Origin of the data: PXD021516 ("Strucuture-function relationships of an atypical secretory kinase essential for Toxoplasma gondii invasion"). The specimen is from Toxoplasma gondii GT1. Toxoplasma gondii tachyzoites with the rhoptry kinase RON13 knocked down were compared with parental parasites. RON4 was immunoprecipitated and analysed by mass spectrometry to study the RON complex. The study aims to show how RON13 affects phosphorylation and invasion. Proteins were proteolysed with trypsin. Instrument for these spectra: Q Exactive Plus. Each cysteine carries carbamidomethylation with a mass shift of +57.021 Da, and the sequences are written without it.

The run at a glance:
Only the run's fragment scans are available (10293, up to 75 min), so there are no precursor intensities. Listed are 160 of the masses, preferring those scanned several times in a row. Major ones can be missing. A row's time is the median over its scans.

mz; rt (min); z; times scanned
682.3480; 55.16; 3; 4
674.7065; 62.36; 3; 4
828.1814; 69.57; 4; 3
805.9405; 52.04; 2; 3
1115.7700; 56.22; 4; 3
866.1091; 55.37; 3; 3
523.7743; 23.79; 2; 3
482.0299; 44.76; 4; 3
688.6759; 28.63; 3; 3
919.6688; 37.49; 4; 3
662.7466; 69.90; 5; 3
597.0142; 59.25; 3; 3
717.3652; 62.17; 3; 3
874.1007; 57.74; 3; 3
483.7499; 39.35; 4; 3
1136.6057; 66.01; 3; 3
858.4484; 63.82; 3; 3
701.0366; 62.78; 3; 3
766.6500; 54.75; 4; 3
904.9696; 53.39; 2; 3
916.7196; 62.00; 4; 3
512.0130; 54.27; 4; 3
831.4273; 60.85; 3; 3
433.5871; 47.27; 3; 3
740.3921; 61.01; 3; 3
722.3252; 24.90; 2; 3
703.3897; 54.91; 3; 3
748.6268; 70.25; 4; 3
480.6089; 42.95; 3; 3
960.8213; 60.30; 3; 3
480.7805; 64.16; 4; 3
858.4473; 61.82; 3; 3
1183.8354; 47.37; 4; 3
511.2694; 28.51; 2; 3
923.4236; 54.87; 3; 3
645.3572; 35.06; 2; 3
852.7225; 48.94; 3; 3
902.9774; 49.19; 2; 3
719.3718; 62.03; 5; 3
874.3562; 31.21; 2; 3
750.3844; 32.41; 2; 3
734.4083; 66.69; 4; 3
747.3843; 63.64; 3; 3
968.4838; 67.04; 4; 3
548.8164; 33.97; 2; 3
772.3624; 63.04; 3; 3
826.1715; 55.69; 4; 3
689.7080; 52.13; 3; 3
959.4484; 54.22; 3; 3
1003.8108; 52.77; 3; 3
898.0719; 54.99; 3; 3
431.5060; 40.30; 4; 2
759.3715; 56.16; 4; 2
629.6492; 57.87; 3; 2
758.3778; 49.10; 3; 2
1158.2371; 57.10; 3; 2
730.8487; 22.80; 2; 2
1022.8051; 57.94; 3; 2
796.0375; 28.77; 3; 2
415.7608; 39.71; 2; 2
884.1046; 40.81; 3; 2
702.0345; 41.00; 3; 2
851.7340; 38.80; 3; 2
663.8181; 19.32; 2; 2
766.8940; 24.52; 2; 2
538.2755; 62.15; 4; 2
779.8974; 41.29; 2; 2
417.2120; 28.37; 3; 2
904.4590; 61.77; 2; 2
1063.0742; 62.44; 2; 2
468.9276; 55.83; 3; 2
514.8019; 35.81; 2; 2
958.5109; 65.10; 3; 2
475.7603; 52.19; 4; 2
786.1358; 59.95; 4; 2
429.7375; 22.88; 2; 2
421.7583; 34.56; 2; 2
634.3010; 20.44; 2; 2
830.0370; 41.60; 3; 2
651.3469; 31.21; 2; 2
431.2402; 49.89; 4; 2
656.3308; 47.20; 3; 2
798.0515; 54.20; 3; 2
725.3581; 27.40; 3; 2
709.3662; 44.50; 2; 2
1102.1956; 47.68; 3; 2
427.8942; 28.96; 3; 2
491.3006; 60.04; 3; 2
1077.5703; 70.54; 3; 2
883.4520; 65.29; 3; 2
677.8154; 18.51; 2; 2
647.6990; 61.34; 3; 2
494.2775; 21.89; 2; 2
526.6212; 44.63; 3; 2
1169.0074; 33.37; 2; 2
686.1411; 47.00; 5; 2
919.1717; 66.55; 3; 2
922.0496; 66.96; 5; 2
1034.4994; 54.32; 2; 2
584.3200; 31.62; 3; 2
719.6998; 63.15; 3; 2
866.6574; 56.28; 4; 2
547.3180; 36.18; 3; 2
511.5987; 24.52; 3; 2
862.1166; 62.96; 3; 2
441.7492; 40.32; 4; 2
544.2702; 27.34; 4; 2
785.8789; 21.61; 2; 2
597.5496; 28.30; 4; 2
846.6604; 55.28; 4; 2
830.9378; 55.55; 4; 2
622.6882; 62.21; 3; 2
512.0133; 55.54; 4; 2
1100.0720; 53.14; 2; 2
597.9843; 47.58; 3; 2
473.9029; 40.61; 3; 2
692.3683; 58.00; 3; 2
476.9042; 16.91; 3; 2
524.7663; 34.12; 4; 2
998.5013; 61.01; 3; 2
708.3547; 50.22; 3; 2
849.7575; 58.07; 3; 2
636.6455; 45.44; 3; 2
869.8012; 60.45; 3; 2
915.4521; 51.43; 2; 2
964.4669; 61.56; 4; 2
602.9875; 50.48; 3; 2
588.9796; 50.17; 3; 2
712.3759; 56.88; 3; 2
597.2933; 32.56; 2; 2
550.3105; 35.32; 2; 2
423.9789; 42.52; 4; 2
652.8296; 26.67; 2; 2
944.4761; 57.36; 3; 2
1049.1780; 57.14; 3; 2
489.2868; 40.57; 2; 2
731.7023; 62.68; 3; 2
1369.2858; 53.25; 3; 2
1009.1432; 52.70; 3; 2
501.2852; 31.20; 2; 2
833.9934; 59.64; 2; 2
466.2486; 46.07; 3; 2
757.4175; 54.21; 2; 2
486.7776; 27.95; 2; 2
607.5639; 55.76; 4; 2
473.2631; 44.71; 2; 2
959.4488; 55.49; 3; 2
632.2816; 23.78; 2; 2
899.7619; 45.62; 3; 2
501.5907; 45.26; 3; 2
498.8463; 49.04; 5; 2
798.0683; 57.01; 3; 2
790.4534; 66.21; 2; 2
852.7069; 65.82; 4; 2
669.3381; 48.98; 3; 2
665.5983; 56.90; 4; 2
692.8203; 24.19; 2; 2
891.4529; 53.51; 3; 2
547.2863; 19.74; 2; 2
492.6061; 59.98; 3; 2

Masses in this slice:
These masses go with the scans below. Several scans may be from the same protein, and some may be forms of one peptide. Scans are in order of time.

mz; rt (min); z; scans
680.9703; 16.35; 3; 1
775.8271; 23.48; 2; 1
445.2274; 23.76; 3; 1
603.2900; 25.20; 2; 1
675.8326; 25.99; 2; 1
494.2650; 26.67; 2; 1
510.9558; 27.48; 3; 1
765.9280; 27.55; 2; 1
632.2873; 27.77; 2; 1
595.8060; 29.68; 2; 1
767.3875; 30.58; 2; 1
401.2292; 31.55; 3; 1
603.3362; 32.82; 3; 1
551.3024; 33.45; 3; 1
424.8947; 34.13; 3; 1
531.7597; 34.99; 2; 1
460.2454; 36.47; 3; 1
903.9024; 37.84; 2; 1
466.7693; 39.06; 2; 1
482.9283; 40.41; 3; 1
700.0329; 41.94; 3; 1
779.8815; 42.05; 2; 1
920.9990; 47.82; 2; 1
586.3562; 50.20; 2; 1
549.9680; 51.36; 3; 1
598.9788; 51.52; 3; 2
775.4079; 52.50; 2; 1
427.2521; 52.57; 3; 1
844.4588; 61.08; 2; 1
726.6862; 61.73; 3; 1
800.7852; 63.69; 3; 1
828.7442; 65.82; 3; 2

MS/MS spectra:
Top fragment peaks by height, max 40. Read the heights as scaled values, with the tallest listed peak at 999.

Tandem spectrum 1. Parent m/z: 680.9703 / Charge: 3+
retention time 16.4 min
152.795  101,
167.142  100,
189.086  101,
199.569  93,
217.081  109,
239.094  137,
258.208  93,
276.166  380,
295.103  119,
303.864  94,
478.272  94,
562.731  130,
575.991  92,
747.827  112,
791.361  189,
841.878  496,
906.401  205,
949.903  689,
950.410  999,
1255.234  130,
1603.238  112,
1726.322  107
Labelled peaks: 189.086 -> int. TS | 217.081 -> int. SE | 276.166 -> y2 | 747.827 -> y12^2+ | 791.361 -> y13^2+ | 841.878 -> y14^2+ | 906.401 -> y15^2+ | 949.903 -> y16^2+ | 950.410 -> y16^2+ M+1
Match: AASETSERESEEQTTETR (0.90)

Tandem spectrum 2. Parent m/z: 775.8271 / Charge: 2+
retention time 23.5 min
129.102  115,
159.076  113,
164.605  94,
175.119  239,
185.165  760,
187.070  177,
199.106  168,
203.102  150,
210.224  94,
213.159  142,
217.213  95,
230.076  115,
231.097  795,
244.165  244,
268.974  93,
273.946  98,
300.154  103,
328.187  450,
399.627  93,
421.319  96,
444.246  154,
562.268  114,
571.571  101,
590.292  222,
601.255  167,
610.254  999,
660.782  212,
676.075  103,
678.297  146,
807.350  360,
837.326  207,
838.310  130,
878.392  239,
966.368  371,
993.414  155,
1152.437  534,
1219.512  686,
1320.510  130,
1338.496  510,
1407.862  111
Labelled peaks: 159.076 -> int. DA-28 | 175.119 -> y1 | 187.070 -> int. DA | 199.106 -> int. TP | 203.102 -> a2 | 231.097 -> b2 | 601.255 -> y11-18^2+ | 610.254 -> y11^2+ | 660.782 -> y12^2+ | 678.297 -> y6 | 807.350 -> y7 | 878.392 -> y8 | 993.414 -> y9 | 1219.512 -> y11
Match: TETPEDAEEAESSR (0.99)

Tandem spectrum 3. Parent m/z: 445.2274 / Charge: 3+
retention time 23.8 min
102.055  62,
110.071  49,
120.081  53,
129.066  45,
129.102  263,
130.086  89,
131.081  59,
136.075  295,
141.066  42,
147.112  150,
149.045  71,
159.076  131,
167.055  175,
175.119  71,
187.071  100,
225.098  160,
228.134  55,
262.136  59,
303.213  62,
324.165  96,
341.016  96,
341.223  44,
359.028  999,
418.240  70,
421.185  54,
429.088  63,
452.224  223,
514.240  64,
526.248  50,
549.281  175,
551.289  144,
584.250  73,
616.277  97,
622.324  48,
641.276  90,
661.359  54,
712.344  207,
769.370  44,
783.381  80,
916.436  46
Labelled peaks: 110.071 -> H immonium | 129.102 -> y1-18 | 130.086 -> y1-17 | 136.075 -> Y immonium | 147.112 -> y1 | 225.098 -> b2 | 303.213 -> y2 | 324.165 -> b3 | 418.240 -> y3 | 452.224 -> b4 | 549.281 -> y4 | 551.289 -> b5 | 622.324 -> b6 | 712.344 -> y5 | 783.381 -> y6 | 916.436 -> b8
Match: SHVQVAYMDRK (0.99)

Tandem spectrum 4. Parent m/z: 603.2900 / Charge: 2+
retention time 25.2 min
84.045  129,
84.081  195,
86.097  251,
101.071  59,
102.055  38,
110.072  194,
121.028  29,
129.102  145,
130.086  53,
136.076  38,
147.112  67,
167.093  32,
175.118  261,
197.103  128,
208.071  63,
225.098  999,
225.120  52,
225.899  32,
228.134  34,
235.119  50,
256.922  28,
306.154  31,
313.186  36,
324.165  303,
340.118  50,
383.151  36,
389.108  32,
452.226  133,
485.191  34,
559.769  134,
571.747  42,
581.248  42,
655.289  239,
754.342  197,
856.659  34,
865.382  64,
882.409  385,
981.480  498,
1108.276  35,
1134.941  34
Against scan 3, the neutral mass is about 128.09 Da lighter. The peaks in common include that scan's b2, b3 and b4. Moved by the same mass: scan 3's y2 to 175.118 (y1 here), y6 to 655.289 (y5 here).
Labelled peaks: 84.045 -> Q-17 immonium | 101.071 -> Q immonium | 110.072 -> H immonium | 136.076 -> Y immonium | 175.118 -> y1 | 197.103 -> a2 | 225.098 -> b2 | 228.134 -> int. VQ | 306.154 -> b3-18 | 324.165 -> b3 | 452.226 -> b4 | 559.769 -> y9^2+ | 655.289 -> y5 | 754.342 -> y6 | 865.382 -> y7-17 | 882.409 -> y7 | 981.480 -> y8
Match: SHVQVAYMDR (0.99)

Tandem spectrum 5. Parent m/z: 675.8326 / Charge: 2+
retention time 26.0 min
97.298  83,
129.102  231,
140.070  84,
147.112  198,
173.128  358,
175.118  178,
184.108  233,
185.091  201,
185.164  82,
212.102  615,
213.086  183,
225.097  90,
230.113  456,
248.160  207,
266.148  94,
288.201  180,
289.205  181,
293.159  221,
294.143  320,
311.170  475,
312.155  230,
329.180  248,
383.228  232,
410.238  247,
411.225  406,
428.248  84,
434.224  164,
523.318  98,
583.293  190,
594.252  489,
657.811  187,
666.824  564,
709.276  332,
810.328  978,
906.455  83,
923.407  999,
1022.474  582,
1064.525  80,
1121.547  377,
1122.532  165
Labelled peaks: 129.102 -> y1-18 | 147.112 -> y1 | 212.102 -> b2-18 | 213.086 -> b2-17 | 230.113 -> b2 | 248.160 -> y2 | 311.170 -> b3-18 | 312.155 -> b3-17 | 329.180 -> b3 | 410.238 -> b4-18 | 411.225 -> b4-17 | 428.248 -> b4 | 434.224 -> y4 | 523.318 -> b5-18 | 594.252 -> y5 | 666.824 -> parent-18^2+ | 709.276 -> y6 | 810.328 -> y7 | 923.407 -> y8 | 1022.474 -> y9 | 1121.547 -> y10
Match: QTVVITDCGETK (0.99)

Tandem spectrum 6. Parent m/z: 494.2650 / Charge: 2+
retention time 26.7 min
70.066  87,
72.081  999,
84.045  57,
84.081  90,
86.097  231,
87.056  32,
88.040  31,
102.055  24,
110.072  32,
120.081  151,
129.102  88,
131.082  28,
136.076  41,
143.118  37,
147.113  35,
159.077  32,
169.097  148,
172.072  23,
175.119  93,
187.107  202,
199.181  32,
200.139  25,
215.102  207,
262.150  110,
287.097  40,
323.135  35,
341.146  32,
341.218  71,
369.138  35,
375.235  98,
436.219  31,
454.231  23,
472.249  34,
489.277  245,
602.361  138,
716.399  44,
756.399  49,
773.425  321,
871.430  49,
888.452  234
Labelled peaks: 72.081 -> V immonium | 86.097 -> L/I immonium | 87.056 -> N immonium | 88.040 -> D immonium | 172.072 -> int. GN | 175.119 -> y1 | 187.107 -> a2 | 215.102 -> b2 | 262.150 -> y2 | 287.097 -> int. DGN | 341.218 -> int. LNL | 369.138 -> b4-17 | 375.235 -> y3 | 436.219 -> y8-17^2+ | 472.249 -> y4-17 | 489.277 -> y4 | 602.361 -> y5 | 716.399 -> y6 | 756.399 -> y7-17 | 773.425 -> y7 | 871.430 -> y8-17 | 888.452 -> y8
Match: VDGNLNLSR (0.99)

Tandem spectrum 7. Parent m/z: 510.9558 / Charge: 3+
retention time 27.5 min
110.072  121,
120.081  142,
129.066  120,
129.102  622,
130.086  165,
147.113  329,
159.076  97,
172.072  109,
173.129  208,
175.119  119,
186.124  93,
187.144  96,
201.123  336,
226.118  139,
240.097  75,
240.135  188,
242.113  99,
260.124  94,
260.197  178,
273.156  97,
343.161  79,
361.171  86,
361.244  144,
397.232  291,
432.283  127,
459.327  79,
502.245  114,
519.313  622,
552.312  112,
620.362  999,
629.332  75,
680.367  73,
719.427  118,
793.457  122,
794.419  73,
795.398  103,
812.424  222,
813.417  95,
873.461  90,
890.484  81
Labelled peaks: 129.066 -> int. AG | 129.102 -> y1-18 | 130.086 -> y1-17 | 147.113 -> y1 | 159.076 -> int. SA | 172.072 -> int. GN | 173.129 -> int. VT-28 | 201.123 -> int. VT | 240.135 -> b2-18 | 242.113 -> int. TSA-18 | 260.124 -> int. TSA | 260.197 -> y2 | 361.171 -> int. TSAT | 361.244 -> y3 | 432.283 -> y4 | 519.313 -> y5 | 552.312 -> b5-18 | 620.362 -> y6 | 680.367 -> b7-18 | 719.427 -> y7 | 794.419 -> b8-18 | 795.398 -> b8-17 | 812.424 -> b8 | 873.461 -> y9-17 | 890.484 -> y9
Match: EKLQAAGNVTSATLK (0.99)

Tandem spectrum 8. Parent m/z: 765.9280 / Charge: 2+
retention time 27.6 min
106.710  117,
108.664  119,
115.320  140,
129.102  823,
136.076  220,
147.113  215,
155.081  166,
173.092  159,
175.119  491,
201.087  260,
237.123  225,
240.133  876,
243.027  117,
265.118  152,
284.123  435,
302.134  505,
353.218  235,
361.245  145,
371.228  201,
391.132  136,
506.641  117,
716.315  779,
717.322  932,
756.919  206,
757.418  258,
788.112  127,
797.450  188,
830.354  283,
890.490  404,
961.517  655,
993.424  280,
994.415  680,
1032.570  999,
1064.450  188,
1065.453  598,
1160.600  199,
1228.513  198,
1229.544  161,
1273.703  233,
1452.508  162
The same neutral mass as scan 7, in a different charge state and at about the same time. The peaks in common include that scan's y1, y3 and y9.
Labelled peaks: 129.102 -> y1-18 | 147.113 -> y1 | 240.133 -> b2-18 | 353.218 -> b3-18 | 361.245 -> y3 | 371.228 -> b3 | 756.919 -> parent-18^2+ | 757.418 -> parent-17^2+ | 890.490 -> y9 | 961.517 -> y10 | 1032.570 -> y11 | 1273.703 -> y13
Match: EKLQAAGNVTSATLK (0.99)

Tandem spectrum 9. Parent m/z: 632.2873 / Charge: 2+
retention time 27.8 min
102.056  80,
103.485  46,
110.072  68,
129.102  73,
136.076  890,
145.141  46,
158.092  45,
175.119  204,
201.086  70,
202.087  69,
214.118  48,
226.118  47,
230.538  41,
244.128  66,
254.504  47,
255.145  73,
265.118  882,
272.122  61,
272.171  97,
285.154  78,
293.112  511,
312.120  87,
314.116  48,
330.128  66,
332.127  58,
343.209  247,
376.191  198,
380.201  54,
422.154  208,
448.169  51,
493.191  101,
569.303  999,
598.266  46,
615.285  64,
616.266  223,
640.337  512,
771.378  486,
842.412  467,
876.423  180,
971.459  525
Labelled peaks: 102.056 -> E immonium | 136.076 -> Y immonium | 158.092 -> y1-17 | 175.119 -> y1 | 201.086 -> int. EA | 255.145 -> y2-17 | 265.118 -> a2 | 272.171 -> y2 | 285.154 -> y5^2+ | 293.112 -> b2 | 312.120 -> int. EEA-18 | 314.116 -> int. EAM-18 | 330.128 -> int. EEA | 332.127 -> int. EAM | 343.209 -> y3 | 422.154 -> b3 | 493.191 -> b4 | 569.303 -> y5 | 640.337 -> y6 | 771.378 -> y7 | 842.412 -> y8 | 971.459 -> y9
Match: YEEAMAPEAPR (0.99)

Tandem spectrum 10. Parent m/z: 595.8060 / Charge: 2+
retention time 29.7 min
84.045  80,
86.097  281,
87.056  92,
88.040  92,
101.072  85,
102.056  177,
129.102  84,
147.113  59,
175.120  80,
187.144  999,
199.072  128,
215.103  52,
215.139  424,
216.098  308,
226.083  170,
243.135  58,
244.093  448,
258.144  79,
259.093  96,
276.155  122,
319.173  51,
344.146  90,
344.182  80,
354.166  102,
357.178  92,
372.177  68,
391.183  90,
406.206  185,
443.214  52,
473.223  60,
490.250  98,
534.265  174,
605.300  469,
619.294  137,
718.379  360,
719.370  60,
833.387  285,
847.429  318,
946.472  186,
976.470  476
Labelled peaks: 84.045 -> E-18 immonium | 86.097 -> L/I immonium | 101.072 -> Q immonium | 102.056 -> E immonium | 175.120 -> y1 | 187.144 -> a2 | 215.139 -> b2 | 216.098 -> int. QS | 243.135 -> int. LE | 259.093 -> int. EE | 319.173 -> y3 | 344.182 -> b3 | 354.166 -> int. LEE-18 | 372.177 -> int. LEE | 406.206 -> y4 | 443.214 -> int. EELA | 473.223 -> b4 | 534.265 -> y5 | 605.300 -> y6 | 718.379 -> y7 | 847.429 -> y8 | 976.470 -> y9
Match: TLEELAQSGSR (0.99)

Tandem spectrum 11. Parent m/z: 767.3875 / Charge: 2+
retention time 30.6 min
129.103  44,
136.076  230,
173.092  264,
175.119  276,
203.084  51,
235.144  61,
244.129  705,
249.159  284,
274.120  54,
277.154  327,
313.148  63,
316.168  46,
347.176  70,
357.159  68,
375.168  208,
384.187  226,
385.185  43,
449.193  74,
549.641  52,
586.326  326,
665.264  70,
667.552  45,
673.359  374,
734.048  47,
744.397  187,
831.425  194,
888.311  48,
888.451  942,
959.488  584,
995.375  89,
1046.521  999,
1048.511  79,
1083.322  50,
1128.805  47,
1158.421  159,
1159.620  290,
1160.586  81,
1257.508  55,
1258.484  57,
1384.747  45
Labelled peaks: 173.092 -> b2 | 175.119 -> y1 | 203.084 -> int. AM | 244.129 -> b3 | 274.120 -> int. AAM | 313.148 -> int. PSGA | 316.168 -> int. AML | 347.176 -> a4 | 357.159 -> b4-18 | 375.168 -> b4 | 586.326 -> y6 | 673.359 -> y7 | 744.397 -> y8 | 831.425 -> y9 | 888.451 -> y10 | 959.488 -> y11 | 1046.521 -> y12
Match: TAAMLSAGSASPSGAVR (0.99)

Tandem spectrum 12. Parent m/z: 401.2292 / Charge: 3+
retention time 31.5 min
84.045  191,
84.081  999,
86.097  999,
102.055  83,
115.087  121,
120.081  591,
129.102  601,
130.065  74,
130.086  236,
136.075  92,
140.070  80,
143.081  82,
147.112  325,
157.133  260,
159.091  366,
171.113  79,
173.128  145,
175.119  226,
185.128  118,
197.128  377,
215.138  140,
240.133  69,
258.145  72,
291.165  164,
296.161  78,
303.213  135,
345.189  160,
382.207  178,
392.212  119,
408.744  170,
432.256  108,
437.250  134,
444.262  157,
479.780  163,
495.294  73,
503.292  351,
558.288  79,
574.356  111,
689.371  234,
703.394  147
Labelled peaks: 84.045 -> E-18 immonium | 84.081 -> K-17 immonium | 86.097 -> L/I immonium | 102.055 -> E immonium | 159.091 -> W immonium | 175.119 -> y1 | 303.213 -> y2 | 345.189 -> y5^2+ | 382.207 -> b4-18 | 432.256 -> y3 | 437.250 -> y7^2+ | 495.294 -> b5-18 | 503.292 -> y4 | 689.371 -> y5
Match: QTVALWAEKR (0.99)

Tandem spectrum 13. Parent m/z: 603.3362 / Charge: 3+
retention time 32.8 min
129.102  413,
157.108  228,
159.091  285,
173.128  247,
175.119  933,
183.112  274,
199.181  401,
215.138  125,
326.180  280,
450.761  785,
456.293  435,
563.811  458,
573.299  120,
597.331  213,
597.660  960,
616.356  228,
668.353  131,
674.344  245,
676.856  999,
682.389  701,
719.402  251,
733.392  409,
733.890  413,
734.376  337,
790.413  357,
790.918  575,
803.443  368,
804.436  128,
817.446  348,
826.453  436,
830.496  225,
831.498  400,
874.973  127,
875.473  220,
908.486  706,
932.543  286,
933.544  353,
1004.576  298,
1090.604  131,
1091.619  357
Labelled peaks: 157.108 -> y1-18 | 175.119 -> y1 | 326.180 -> y3-17 | 450.761 -> b9^2+ | 456.293 -> y4 | 563.811 -> b11^2+ | 597.331 -> parent-18^3+ | 597.660 -> parent-17^3+ | 616.356 -> b6 | 668.353 -> b13-17^2+ | 676.856 -> b13^2+ | 682.389 -> y6 | 733.392 -> b14^2+ | 733.890 -> b14^2+ M+1 | 790.918 -> y15^2+ | 817.446 -> b16^2+ | 826.453 -> y16^2+ | 908.486 -> y8
Match: RAFVAAAGRPEPELPAR (0.99)

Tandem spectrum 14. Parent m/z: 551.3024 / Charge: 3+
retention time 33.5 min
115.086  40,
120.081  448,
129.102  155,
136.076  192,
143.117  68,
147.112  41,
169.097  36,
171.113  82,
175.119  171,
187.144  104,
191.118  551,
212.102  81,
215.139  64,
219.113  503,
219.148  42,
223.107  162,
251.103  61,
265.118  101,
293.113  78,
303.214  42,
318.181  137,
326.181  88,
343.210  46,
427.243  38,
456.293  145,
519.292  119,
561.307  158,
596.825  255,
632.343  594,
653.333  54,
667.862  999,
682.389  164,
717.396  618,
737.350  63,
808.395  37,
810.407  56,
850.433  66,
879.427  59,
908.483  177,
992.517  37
Against scan 13, the neutral mass is about 156.10 Da lighter. Shared peaks include that scan's y1, y4, y6 and y8.
Labelled peaks: 120.081 -> F immonium | 143.117 -> int. VA-28 | 169.097 -> int. PA | 171.113 -> int. VA | 175.119 -> y1 | 191.118 -> a2 | 219.113 -> b2 | 318.181 -> b3 | 326.181 -> y3-17 | 343.210 -> y3 | 456.293 -> y4 | 561.307 -> y10^2+ | 596.825 -> y11^2+ | 632.343 -> y12^2+ | 667.862 -> y13^2+ | 682.389 -> y6 | 717.396 -> y14^2+ | 908.483 -> y8
Match: AFVAAAGRPEPELPAR (0.99)

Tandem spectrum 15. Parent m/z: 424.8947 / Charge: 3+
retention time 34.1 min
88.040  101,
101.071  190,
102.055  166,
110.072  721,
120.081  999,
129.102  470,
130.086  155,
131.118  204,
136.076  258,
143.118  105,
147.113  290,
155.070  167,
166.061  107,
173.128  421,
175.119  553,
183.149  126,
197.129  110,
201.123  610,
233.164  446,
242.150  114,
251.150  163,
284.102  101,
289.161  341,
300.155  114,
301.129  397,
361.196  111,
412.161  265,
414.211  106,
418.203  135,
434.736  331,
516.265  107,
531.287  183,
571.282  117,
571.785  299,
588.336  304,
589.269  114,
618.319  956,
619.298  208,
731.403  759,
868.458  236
Labelled peaks: 101.071 -> Q immonium | 102.055 -> E immonium | 110.072 -> H immonium | 136.076 -> Y immonium | 173.128 -> int. LS-28 | 175.119 -> y1 | 201.123 -> int. LS | 242.150 -> b2 | 251.150 -> int. HL | 289.161 -> y2 | 301.129 -> int. YH | 414.211 -> int. YHL | 418.203 -> y3 | 434.736 -> y7^2+ | 516.265 -> y8^2+ | 531.287 -> y4 | 571.785 -> y9-17^2+ | 618.319 -> y5 | 731.403 -> y6 | 868.458 -> y7
Match: LQYHLSLENR (0.99)

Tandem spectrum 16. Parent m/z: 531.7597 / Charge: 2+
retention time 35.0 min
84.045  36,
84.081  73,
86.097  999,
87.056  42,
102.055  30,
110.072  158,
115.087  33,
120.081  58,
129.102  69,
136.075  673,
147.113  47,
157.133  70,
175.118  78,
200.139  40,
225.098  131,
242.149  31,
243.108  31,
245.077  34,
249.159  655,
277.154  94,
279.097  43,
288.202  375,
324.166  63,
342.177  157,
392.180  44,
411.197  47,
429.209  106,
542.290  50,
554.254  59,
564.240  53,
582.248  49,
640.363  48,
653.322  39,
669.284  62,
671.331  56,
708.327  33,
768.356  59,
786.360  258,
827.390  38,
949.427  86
Labelled peaks: 84.045 -> E-18 immonium | 86.097 -> L/I immonium | 102.055 -> E immonium | 110.072 -> H immonium | 136.075 -> Y immonium | 225.098 -> int. SH | 245.077 -> int. DE | 249.159 -> a2 | 277.154 -> b2 | 279.097 -> int. YD | 324.166 -> y3-18 | 342.177 -> y3 | 392.180 -> b3 | 411.197 -> y4-18 | 429.209 -> y4 | 542.290 -> y5 | 653.322 -> y6-18 | 671.331 -> y6 | 768.356 -> y7-18 | 786.360 -> y7 | 949.427 -> y8
Match: LYDELSHSV (0.99)

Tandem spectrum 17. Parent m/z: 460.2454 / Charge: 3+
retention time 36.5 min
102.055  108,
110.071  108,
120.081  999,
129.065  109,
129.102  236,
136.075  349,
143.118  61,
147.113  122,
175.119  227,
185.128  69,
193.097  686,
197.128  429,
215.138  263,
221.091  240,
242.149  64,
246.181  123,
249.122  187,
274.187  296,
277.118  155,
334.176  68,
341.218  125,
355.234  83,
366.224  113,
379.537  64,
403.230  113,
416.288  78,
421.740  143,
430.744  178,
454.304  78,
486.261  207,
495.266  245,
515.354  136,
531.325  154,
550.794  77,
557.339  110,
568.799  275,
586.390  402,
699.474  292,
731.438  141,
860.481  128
Labelled peaks: 102.055 -> a1 | 120.081 -> F immonium | 175.119 -> y1 | 215.138 -> a2 | 249.122 -> int. FE-28 | 274.187 -> y2 | 277.118 -> int. FE | 366.224 -> y6^2+ | 379.537 -> y9^3+ | 403.230 -> y3 | 421.740 -> y7-18^2+ | 430.744 -> y7^2+ | 486.261 -> y8-18^2+ | 495.266 -> y8^2+ | 531.325 -> y4 | 568.799 -> y9^2+ | 731.438 -> y6 | 860.481 -> y7
Match: EIFEESLKEVR (0.99)

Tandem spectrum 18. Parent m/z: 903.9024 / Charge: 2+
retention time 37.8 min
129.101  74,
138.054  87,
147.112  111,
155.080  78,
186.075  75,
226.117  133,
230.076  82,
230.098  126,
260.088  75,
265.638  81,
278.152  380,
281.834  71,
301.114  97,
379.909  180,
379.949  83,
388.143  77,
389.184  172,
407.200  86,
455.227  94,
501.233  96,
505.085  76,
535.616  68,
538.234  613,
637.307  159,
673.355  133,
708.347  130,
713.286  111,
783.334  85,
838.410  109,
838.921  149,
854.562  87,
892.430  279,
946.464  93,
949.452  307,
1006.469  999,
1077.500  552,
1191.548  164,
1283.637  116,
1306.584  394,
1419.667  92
Labelled peaks: 129.101 -> y1-18 | 147.112 -> y1 | 230.076 -> int. DN | 260.088 -> int. DGS | 278.152 -> y2 | 301.114 -> b4 | 388.143 -> b5 | 389.184 -> y3-18 | 407.200 -> y3 | 501.233 -> b6 | 538.234 -> y4 | 637.307 -> y5 | 708.347 -> y6 | 713.286 -> b8-17 | 783.334 -> b9-18 | 892.430 -> y8 | 949.452 -> y9 | 1006.469 -> y10 | 1077.500 -> y11 | 1191.548 -> y12 | 1306.584 -> y13 | 1419.667 -> y14
Match: AGDGSLDNAGGPSAVMEMK (0.99)

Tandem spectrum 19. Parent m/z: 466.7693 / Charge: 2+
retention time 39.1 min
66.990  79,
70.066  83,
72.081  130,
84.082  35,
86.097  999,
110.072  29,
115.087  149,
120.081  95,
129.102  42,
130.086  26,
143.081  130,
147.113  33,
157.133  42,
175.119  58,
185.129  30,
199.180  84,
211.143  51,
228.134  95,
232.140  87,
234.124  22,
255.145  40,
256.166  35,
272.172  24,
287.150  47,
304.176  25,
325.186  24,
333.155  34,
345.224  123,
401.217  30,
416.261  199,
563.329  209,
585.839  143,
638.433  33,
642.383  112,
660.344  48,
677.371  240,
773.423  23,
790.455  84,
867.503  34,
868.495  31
Labelled peaks: 86.097 -> L/I immonium | 115.087 -> a2 | 120.081 -> F immonium | 143.081 -> b2 | 157.133 -> int. AL-28 | 175.119 -> y1 | 185.129 -> int. AL | 228.134 -> int. LN | 232.140 -> y2 | 256.166 -> b3 | 333.155 -> int. NFA | 345.224 -> y3 | 416.261 -> y4 | 563.329 -> y5 | 660.344 -> y6-17 | 677.371 -> y6 | 773.423 -> y7-17 | 790.455 -> y7
Match: AALNFAIGR (0.99)

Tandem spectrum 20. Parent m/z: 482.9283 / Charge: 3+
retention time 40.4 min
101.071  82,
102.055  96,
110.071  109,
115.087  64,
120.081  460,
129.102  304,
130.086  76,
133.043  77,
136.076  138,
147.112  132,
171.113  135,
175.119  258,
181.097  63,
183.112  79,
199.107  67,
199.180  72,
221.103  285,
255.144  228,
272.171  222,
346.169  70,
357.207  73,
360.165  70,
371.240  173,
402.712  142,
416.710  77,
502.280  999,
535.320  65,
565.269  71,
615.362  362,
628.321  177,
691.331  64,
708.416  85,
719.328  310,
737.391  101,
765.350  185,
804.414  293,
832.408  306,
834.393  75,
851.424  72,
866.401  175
Labelled peaks: 120.081 -> F immonium | 133.043 -> C(cam) immonium | 175.119 -> y1 | 255.144 -> y2-17 | 272.171 -> y2 | 357.207 -> b3-18 | 360.165 -> b6^2+ | 371.240 -> y3 | 416.710 -> b7^2+ | 502.280 -> y4 | 615.362 -> y5 | 628.321 -> b11-17^2+ | 691.331 -> a6 | 719.328 -> b6 | 804.414 -> a7 | 832.408 -> b7
Match: FARPSCLIMVPR (0.99)

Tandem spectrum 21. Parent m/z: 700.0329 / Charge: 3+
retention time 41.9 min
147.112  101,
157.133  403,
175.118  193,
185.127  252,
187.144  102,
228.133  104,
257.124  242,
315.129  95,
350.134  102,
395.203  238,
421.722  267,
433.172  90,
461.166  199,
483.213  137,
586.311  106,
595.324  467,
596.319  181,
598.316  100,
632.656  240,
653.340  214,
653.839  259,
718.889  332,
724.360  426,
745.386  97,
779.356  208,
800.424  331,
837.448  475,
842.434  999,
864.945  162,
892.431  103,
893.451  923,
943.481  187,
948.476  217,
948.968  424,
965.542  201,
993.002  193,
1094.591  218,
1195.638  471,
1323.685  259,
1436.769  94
Labelled peaks: 157.133 -> a2 | 175.118 -> y1 | 185.127 -> b2 | 257.124 -> int. AQG | 315.129 -> int. QGE | 350.134 -> int. GEY | 395.203 -> y3 | 595.324 -> y5 | 598.316 -> y10^2+ | 653.340 -> y11-18^2+ | 653.839 -> y11-17^2+ | 718.889 -> y12^2+ | 724.360 -> y6 | 800.424 -> y13^2+ | 837.448 -> y7 | 864.945 -> y14^2+ | 893.451 -> y15^2+ | 948.476 -> y16-18^2+ | 948.968 -> y16-17^2+ | 965.542 -> y8 | 993.002 -> y17^2+ | 1094.591 -> y9 | 1195.638 -> y10 | 1323.685 -> y11 | 1436.769 -> y12
Match: LAQGEYLQTEKLESIYGR (0.99)

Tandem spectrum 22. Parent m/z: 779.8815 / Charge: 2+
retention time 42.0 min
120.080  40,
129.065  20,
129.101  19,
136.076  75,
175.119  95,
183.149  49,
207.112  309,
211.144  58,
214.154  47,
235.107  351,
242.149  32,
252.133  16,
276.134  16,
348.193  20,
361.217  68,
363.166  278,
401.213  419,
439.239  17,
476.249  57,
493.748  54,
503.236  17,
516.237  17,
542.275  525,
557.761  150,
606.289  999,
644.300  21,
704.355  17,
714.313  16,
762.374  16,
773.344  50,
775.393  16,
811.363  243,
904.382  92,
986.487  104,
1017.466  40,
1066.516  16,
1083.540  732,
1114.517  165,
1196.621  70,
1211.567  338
Labelled peaks: 136.076 -> Y immonium | 175.119 -> y1 | 183.149 -> int. IP-28 | 207.112 -> a2 | 211.144 -> int. IP | 235.107 -> b2 | 348.193 -> b3 | 401.213 -> y3 | 439.239 -> int. PPIM | 516.237 -> y4 | 557.761 -> y9^2+ | 606.289 -> y10^2+ | 644.300 -> y5 | 714.313 -> int. PIMEQD | 773.344 -> y6 | 904.382 -> y7 | 1017.466 -> y8 | 1114.517 -> y9 | 1211.567 -> y10
Match: AYIPPIMEQDPER (0.99)
Looks chimeric with: SFQLPPNAVEDSVR (2+), giving 361.217 -> y3 | 363.166 -> b3 | 476.249 -> b4 | 704.355 -> y6 | 775.393 -> y7 | 986.487 -> y9 | 1083.540 -> b10 | 1196.621 -> y11

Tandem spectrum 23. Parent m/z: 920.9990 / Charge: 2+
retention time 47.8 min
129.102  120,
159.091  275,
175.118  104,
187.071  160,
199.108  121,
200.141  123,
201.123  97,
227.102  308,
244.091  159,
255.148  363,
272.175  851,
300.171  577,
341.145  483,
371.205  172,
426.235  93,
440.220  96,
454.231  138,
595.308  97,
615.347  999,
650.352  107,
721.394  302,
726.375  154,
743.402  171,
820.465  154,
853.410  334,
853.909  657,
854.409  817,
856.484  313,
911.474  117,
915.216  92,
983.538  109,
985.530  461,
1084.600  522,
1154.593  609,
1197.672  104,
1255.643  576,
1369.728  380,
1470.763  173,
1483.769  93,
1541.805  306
Labelled peaks: 129.102 -> y1-18 | 159.091 -> W immonium | 201.123 -> int. SI | 272.175 -> a2 | 300.171 -> b2 | 371.205 -> b3 | 615.347 -> y6 | 726.375 -> y7-17 | 743.402 -> y7 | 856.484 -> y8 | 985.530 -> y9 | 1084.600 -> y10 | 1197.672 -> y11 | 1369.728 -> y13 | 1470.763 -> y14 | 1541.805 -> y15
Match: WLATGDIVEIQPNGSIK (0.90)

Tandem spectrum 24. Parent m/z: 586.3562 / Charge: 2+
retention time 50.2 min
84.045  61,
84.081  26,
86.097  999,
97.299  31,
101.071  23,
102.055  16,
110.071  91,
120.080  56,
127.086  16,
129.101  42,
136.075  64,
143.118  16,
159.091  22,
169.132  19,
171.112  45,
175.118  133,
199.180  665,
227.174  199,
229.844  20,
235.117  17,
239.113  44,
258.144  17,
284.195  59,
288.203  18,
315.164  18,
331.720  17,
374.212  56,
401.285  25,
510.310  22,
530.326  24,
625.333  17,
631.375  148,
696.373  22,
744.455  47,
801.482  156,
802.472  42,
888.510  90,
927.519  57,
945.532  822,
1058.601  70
Labelled peaks: 84.045 -> E-18 immonium | 86.097 -> L/I immonium | 102.055 -> E immonium | 143.118 -> int. LG-28 | 171.112 -> int. LG | 175.118 -> y1 | 199.180 -> a2 | 227.174 -> b2 | 258.144 -> int. LGS | 284.195 -> b3 | 288.203 -> y2 | 315.164 -> int. LGSG | 401.285 -> y3 | 530.326 -> y4 | 631.375 -> y5 | 744.455 -> y6 | 801.482 -> y7 | 888.510 -> y8 | 927.519 -> y9-18 | 945.532 -> y9
Match: LLGSGLTELLR (0.99)

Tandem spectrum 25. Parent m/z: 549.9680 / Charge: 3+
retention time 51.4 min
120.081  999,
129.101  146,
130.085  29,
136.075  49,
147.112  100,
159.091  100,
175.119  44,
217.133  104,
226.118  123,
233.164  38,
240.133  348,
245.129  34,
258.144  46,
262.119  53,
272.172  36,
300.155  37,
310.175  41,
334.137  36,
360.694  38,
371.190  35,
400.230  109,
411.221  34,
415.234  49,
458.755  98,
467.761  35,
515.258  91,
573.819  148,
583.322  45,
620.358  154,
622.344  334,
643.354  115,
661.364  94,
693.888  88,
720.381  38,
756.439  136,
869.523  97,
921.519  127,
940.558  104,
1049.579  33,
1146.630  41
Labelled peaks: 120.081 -> F immonium | 175.119 -> y1 | 226.118 -> int. QP | 262.119 -> b3 | 272.172 -> y2 | 300.155 -> int. GEL | 334.137 -> int. FGE | 371.190 -> int. GELA | 400.230 -> y3 | 515.258 -> y4 | 620.358 -> y11^2+ | 643.354 -> y5 | 693.888 -> y12^2+ | 756.439 -> y6 | 869.523 -> y7 | 940.558 -> y8
Match: GGFFGELALLKDQPR (0.99)
Looks chimeric with: GSLFPPQFIHLTYK (3+), giving 147.112 -> y1 | 258.144 -> b3 | 310.175 -> y2 | 411.221 -> y3 | 661.364 -> y5 | 921.519 -> y7 | 1049.579 -> y8 | 1146.630 -> y9

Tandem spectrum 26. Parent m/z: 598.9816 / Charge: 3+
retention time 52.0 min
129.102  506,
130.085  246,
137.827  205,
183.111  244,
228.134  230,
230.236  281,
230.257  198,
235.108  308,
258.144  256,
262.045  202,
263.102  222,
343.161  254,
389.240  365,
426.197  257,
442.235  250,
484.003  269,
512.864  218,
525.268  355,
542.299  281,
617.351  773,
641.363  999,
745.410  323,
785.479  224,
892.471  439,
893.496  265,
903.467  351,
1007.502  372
Labelled peaks: 129.102 -> y1-18 | 130.085 -> y1-17 | 183.111 -> b2-17 | 228.134 -> int. VQ | 235.108 -> int. FD-28 | 258.144 -> y2-18 | 263.102 -> int. FD | 343.161 -> int. DVQ | 389.240 -> y3 | 525.268 -> b5-17 | 542.299 -> b5 | 617.351 -> y5 | 641.363 -> b6 | 745.410 -> y6 | 892.471 -> y7 | 903.467 -> b8 | 1007.502 -> y8
Match: AKDVQVFDFQDILEK (0.99)

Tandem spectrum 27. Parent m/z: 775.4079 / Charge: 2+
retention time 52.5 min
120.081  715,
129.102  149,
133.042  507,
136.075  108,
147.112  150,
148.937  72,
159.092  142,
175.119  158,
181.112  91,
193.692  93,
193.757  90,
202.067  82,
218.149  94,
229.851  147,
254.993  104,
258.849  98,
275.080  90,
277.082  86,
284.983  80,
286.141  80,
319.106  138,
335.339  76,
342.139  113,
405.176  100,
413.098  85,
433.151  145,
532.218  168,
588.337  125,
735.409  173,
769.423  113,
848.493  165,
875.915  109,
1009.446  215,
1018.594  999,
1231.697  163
Labelled peaks: 120.081 -> F immonium | 129.102 -> y1-18 | 133.042 -> C(cam) immonium | 147.112 -> y1 | 218.149 -> y2 | 275.080 -> int. CN | 319.106 -> b3 | 405.176 -> int. FEQ | 433.151 -> b4 | 532.218 -> b5 | 588.337 -> y5 | 735.409 -> y6 | 848.493 -> y7 | 1018.594 -> y9 | 1231.697 -> y11
Match: TGCNVGLLFEQLAK (0.99)

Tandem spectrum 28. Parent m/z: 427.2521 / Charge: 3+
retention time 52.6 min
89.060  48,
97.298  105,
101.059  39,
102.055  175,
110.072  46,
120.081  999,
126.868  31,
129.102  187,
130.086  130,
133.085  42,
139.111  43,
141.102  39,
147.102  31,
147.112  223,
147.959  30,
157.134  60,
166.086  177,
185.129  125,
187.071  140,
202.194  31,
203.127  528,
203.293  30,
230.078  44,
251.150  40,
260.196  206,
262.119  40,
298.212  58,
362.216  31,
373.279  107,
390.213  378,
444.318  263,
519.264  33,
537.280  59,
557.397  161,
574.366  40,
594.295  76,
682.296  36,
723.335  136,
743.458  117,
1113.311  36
Labelled peaks: 102.055 -> E immonium | 120.081 -> F immonium | 129.102 -> y1-18 | 130.086 -> y1-17 | 147.112 -> y1 | 157.134 -> int. LA-28 | 185.129 -> int. LA | 187.071 -> int. GE | 260.196 -> y2 | 262.119 -> int. GGF | 298.212 -> int. LAL | 362.216 -> a4 | 373.279 -> y3 | 390.213 -> b4 | 444.318 -> y4 | 519.264 -> b5-18 | 537.280 -> b5 | 557.397 -> y5 | 594.295 -> b6 | 723.335 -> b7 | 743.458 -> y7
Match: KGGFFGELALLK (0.99)

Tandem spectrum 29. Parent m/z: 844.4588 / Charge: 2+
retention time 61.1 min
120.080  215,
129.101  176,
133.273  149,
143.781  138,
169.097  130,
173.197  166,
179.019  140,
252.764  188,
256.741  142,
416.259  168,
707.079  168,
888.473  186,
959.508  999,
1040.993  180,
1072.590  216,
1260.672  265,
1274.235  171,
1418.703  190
Labelled peaks: 129.101 -> a2 | 416.259 -> y4 | 888.473 -> y8 | 959.508 -> y9 | 1072.590 -> y10
Match: GVISAGMIAETLEAVAR (0.90)

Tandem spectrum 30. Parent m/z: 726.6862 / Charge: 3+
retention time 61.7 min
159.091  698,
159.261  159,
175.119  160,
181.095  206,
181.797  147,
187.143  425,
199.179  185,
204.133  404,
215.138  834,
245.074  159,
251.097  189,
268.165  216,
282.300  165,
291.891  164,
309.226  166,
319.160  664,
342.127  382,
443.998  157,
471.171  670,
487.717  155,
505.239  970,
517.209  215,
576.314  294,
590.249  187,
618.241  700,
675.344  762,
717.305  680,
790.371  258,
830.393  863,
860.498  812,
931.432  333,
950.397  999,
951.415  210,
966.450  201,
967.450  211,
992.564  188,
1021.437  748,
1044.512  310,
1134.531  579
Labelled peaks: 159.091 -> W immonium | 187.143 -> a2 | 204.133 -> y2 | 215.138 -> b2 | 245.074 -> int. ED | 319.160 -> y3 | 342.127 -> int. PED | 471.171 -> int. PEDE | 505.239 -> y4 | 618.241 -> int. PEDEF | 675.344 -> y6 | 717.305 -> int. PEDEFV | 790.371 -> y7 | 931.432 -> b8 | 950.397 -> y8 | 1021.437 -> y9 | 1044.512 -> b9 | 1134.531 -> y10
Match: ITPEDEFVIIACDGIWDGK (0.99)

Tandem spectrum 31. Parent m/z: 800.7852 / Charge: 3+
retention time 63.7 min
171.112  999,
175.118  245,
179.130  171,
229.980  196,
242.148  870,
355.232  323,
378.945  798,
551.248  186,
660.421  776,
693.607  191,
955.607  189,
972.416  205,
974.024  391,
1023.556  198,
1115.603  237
Labelled peaks: 171.112 -> b2 | 175.118 -> y1 | 242.148 -> b3 | 355.232 -> b4 | 660.421 -> y5 | 974.024 -> y16^2+ | 1023.556 -> y17^2+ | 1115.603 -> y19^2+
Match: VAALVLDSIETQMQQLPFLKR (0.90)

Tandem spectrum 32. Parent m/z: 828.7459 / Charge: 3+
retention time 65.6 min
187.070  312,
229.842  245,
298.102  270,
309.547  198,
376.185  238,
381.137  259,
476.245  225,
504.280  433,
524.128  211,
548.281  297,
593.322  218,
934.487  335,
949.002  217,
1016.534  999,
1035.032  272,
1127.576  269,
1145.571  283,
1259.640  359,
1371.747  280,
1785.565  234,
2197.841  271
Labelled peaks: 187.070 -> b2 | 298.102 -> b3-18 | 376.185 -> y3 | 504.280 -> y4 | 1016.534 -> y10 | 1127.576 -> y11-18 | 1145.571 -> y11 | 1371.747 -> y13
Match: EGETGDTFYILLEGAAEAIKNDK (0.90)

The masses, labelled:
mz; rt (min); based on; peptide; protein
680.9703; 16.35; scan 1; AASETSERESEEQTTETR; Threonylcarbamoyl-AMP synthase (S7UIN8)
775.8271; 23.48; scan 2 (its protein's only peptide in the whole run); TETPEDAEEAESSR; Eukaryotic translation initiation factor 5B (S7UR99) (rests on one peptide)
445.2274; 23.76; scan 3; SHVQVAYMDRK; cAMP-dependent protein kinase regulatory subunit (A0A125YLM5)
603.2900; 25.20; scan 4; SHVQVAYMDR; cAMP-dependent protein kinase regulatory subunit (A0A125YLM5)
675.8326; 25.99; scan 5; QTVVITDCGETK; Peptidyl-prolyl cis-trans isomerase (S7V2B3)
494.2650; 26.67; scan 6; VDGNLNLSR; protein-serine/threonine phosphatase (S7WBN1)
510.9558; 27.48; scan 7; EKLQAAGNVTSATLK; protein-serine/threonine phosphatase (S7WBN1)
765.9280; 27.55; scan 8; EKLQAAGNVTSATLK; protein-serine/threonine phosphatase (S7WBN1)
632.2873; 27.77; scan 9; YEEAMAPEAPR; AMP-binding enzyme domain-containing protein (S7USA9)
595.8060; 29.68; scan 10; TLEELAQSGSR; protein-serine/threonine phosphatase (S7WBN1)
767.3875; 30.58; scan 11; TAAMLSAGSASPSGAVR; Threonylcarbamoyl-AMP synthase (S7UIN8)
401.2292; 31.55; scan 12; QTVALWAEKR; AMP-binding enzyme domain-containing protein (S7USA9)
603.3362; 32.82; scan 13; RAFVAAAGRPEPELPAR; AMP-binding enzyme domain-containing protein (S7USA9)
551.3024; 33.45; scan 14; AFVAAAGRPEPELPAR; AMP-binding enzyme domain-containing protein (S7USA9)
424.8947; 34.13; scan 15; LQYHLSLENR; Threonylcarbamoyl-AMP synthase (S7UIN8)
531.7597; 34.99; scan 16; LYDELSHSV; AMP-binding enzyme domain-containing protein (S7USA9)
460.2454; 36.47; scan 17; EIFEESLKEVR; cAMP-dependent protein kinase regulatory subunit (A0A125YLM5)
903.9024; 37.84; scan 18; AGDGSLDNAGGPSAVMEMK; AMP-binding enzyme domain-containing protein (S7USA9)
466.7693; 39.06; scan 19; AALNFAIGR; AMP-binding enzyme domain-containing protein (S7USA9)
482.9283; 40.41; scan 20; FARPSCLIMVPR; AMP-binding enzyme domain-containing protein (S7USA9)
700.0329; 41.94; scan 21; LAQGEYLQTEKLESIYGR; AMP-binding enzyme domain-containing protein (S7USA9)
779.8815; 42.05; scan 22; AYIPPIMEQDPER; AMP-binding enzyme domain-containing protein (S7USA9)
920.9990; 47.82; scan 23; WLATGDIVEIQPNGSIK; AMP-binding enzyme domain-containing protein (S7USA9)
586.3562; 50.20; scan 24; LLGSGLTELLR; AMP-binding enzyme domain-containing protein (S7USA9)
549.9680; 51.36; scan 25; GGFFGELALLKDQPR; cAMP-dependent protein kinase regulatory subunit (A0A125YLM5)
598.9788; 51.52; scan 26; AKDVQVFDFQDILEK; AMP-binding enzyme domain-containing protein (S7USA9)
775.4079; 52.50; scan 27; TGCNVGLLFEQLAK; Rab5B protein (S7UJV3)
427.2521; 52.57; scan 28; KGGFFGELALLK; cAMP-dependent protein kinase regulatory subunit (A0A125YLM5)
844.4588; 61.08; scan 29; GVISAGMIAETLEAVAR; Threonylcarbamoyl-AMP synthase (S7UIN8)
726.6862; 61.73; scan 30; ITPEDEFVIIACDGIWDGK; protein-serine/threonine phosphatase (S7WBN1)
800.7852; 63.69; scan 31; VAALVLDSIETQMQQLPFLKR; AMP-binding enzyme domain-containing protein (S7USA9)
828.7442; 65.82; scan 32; EGETGDTFYILLEGAAEAIKNDK; cAMP-dependent protein kinase regulatory subunit (A0A125YLM5)

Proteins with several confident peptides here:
- Scans 1, 11, 15 and 29: 4 peptides of Threonylcarbamoyl-AMP synthase (TGGT1_294010, S7UIN8). These scans cover residues 483-499, 526-535, 573-590 and 807-823 of its 828 residues.
- Scans 3, 4, 17, 25, 28 and 32: 6 peptides of cAMP-dependent protein kinase regulatory subunit (TGGT1_242070, A0A125YLM5). These scans cover residues 246-256, 287-309, 316-331 and 339-349 of its 385 residues.
- Scans 6, 7, 8, 10 and 30: 4 peptides of protein-serine/threonine phosphatase (TGGT1_232340, S7WBN1). These scans cover residues 59-69, 392-400, 431-449 and 460-474 of its 547 residues.
- Scans 9, 12, 13, 14, 16, 18, 19, 20, 21, 22, 23, 24, 26 and 31: 14 peptides of AMP-binding enzyme domain-containing protein (TGGT1_310080, S7USA9). These scans cover residues 25-35, 117-127, 253-267, 271-283, 371-412, 418-434, 536-554, 616-632, 643-660, 687-696 and 781-789 of its 789 residues.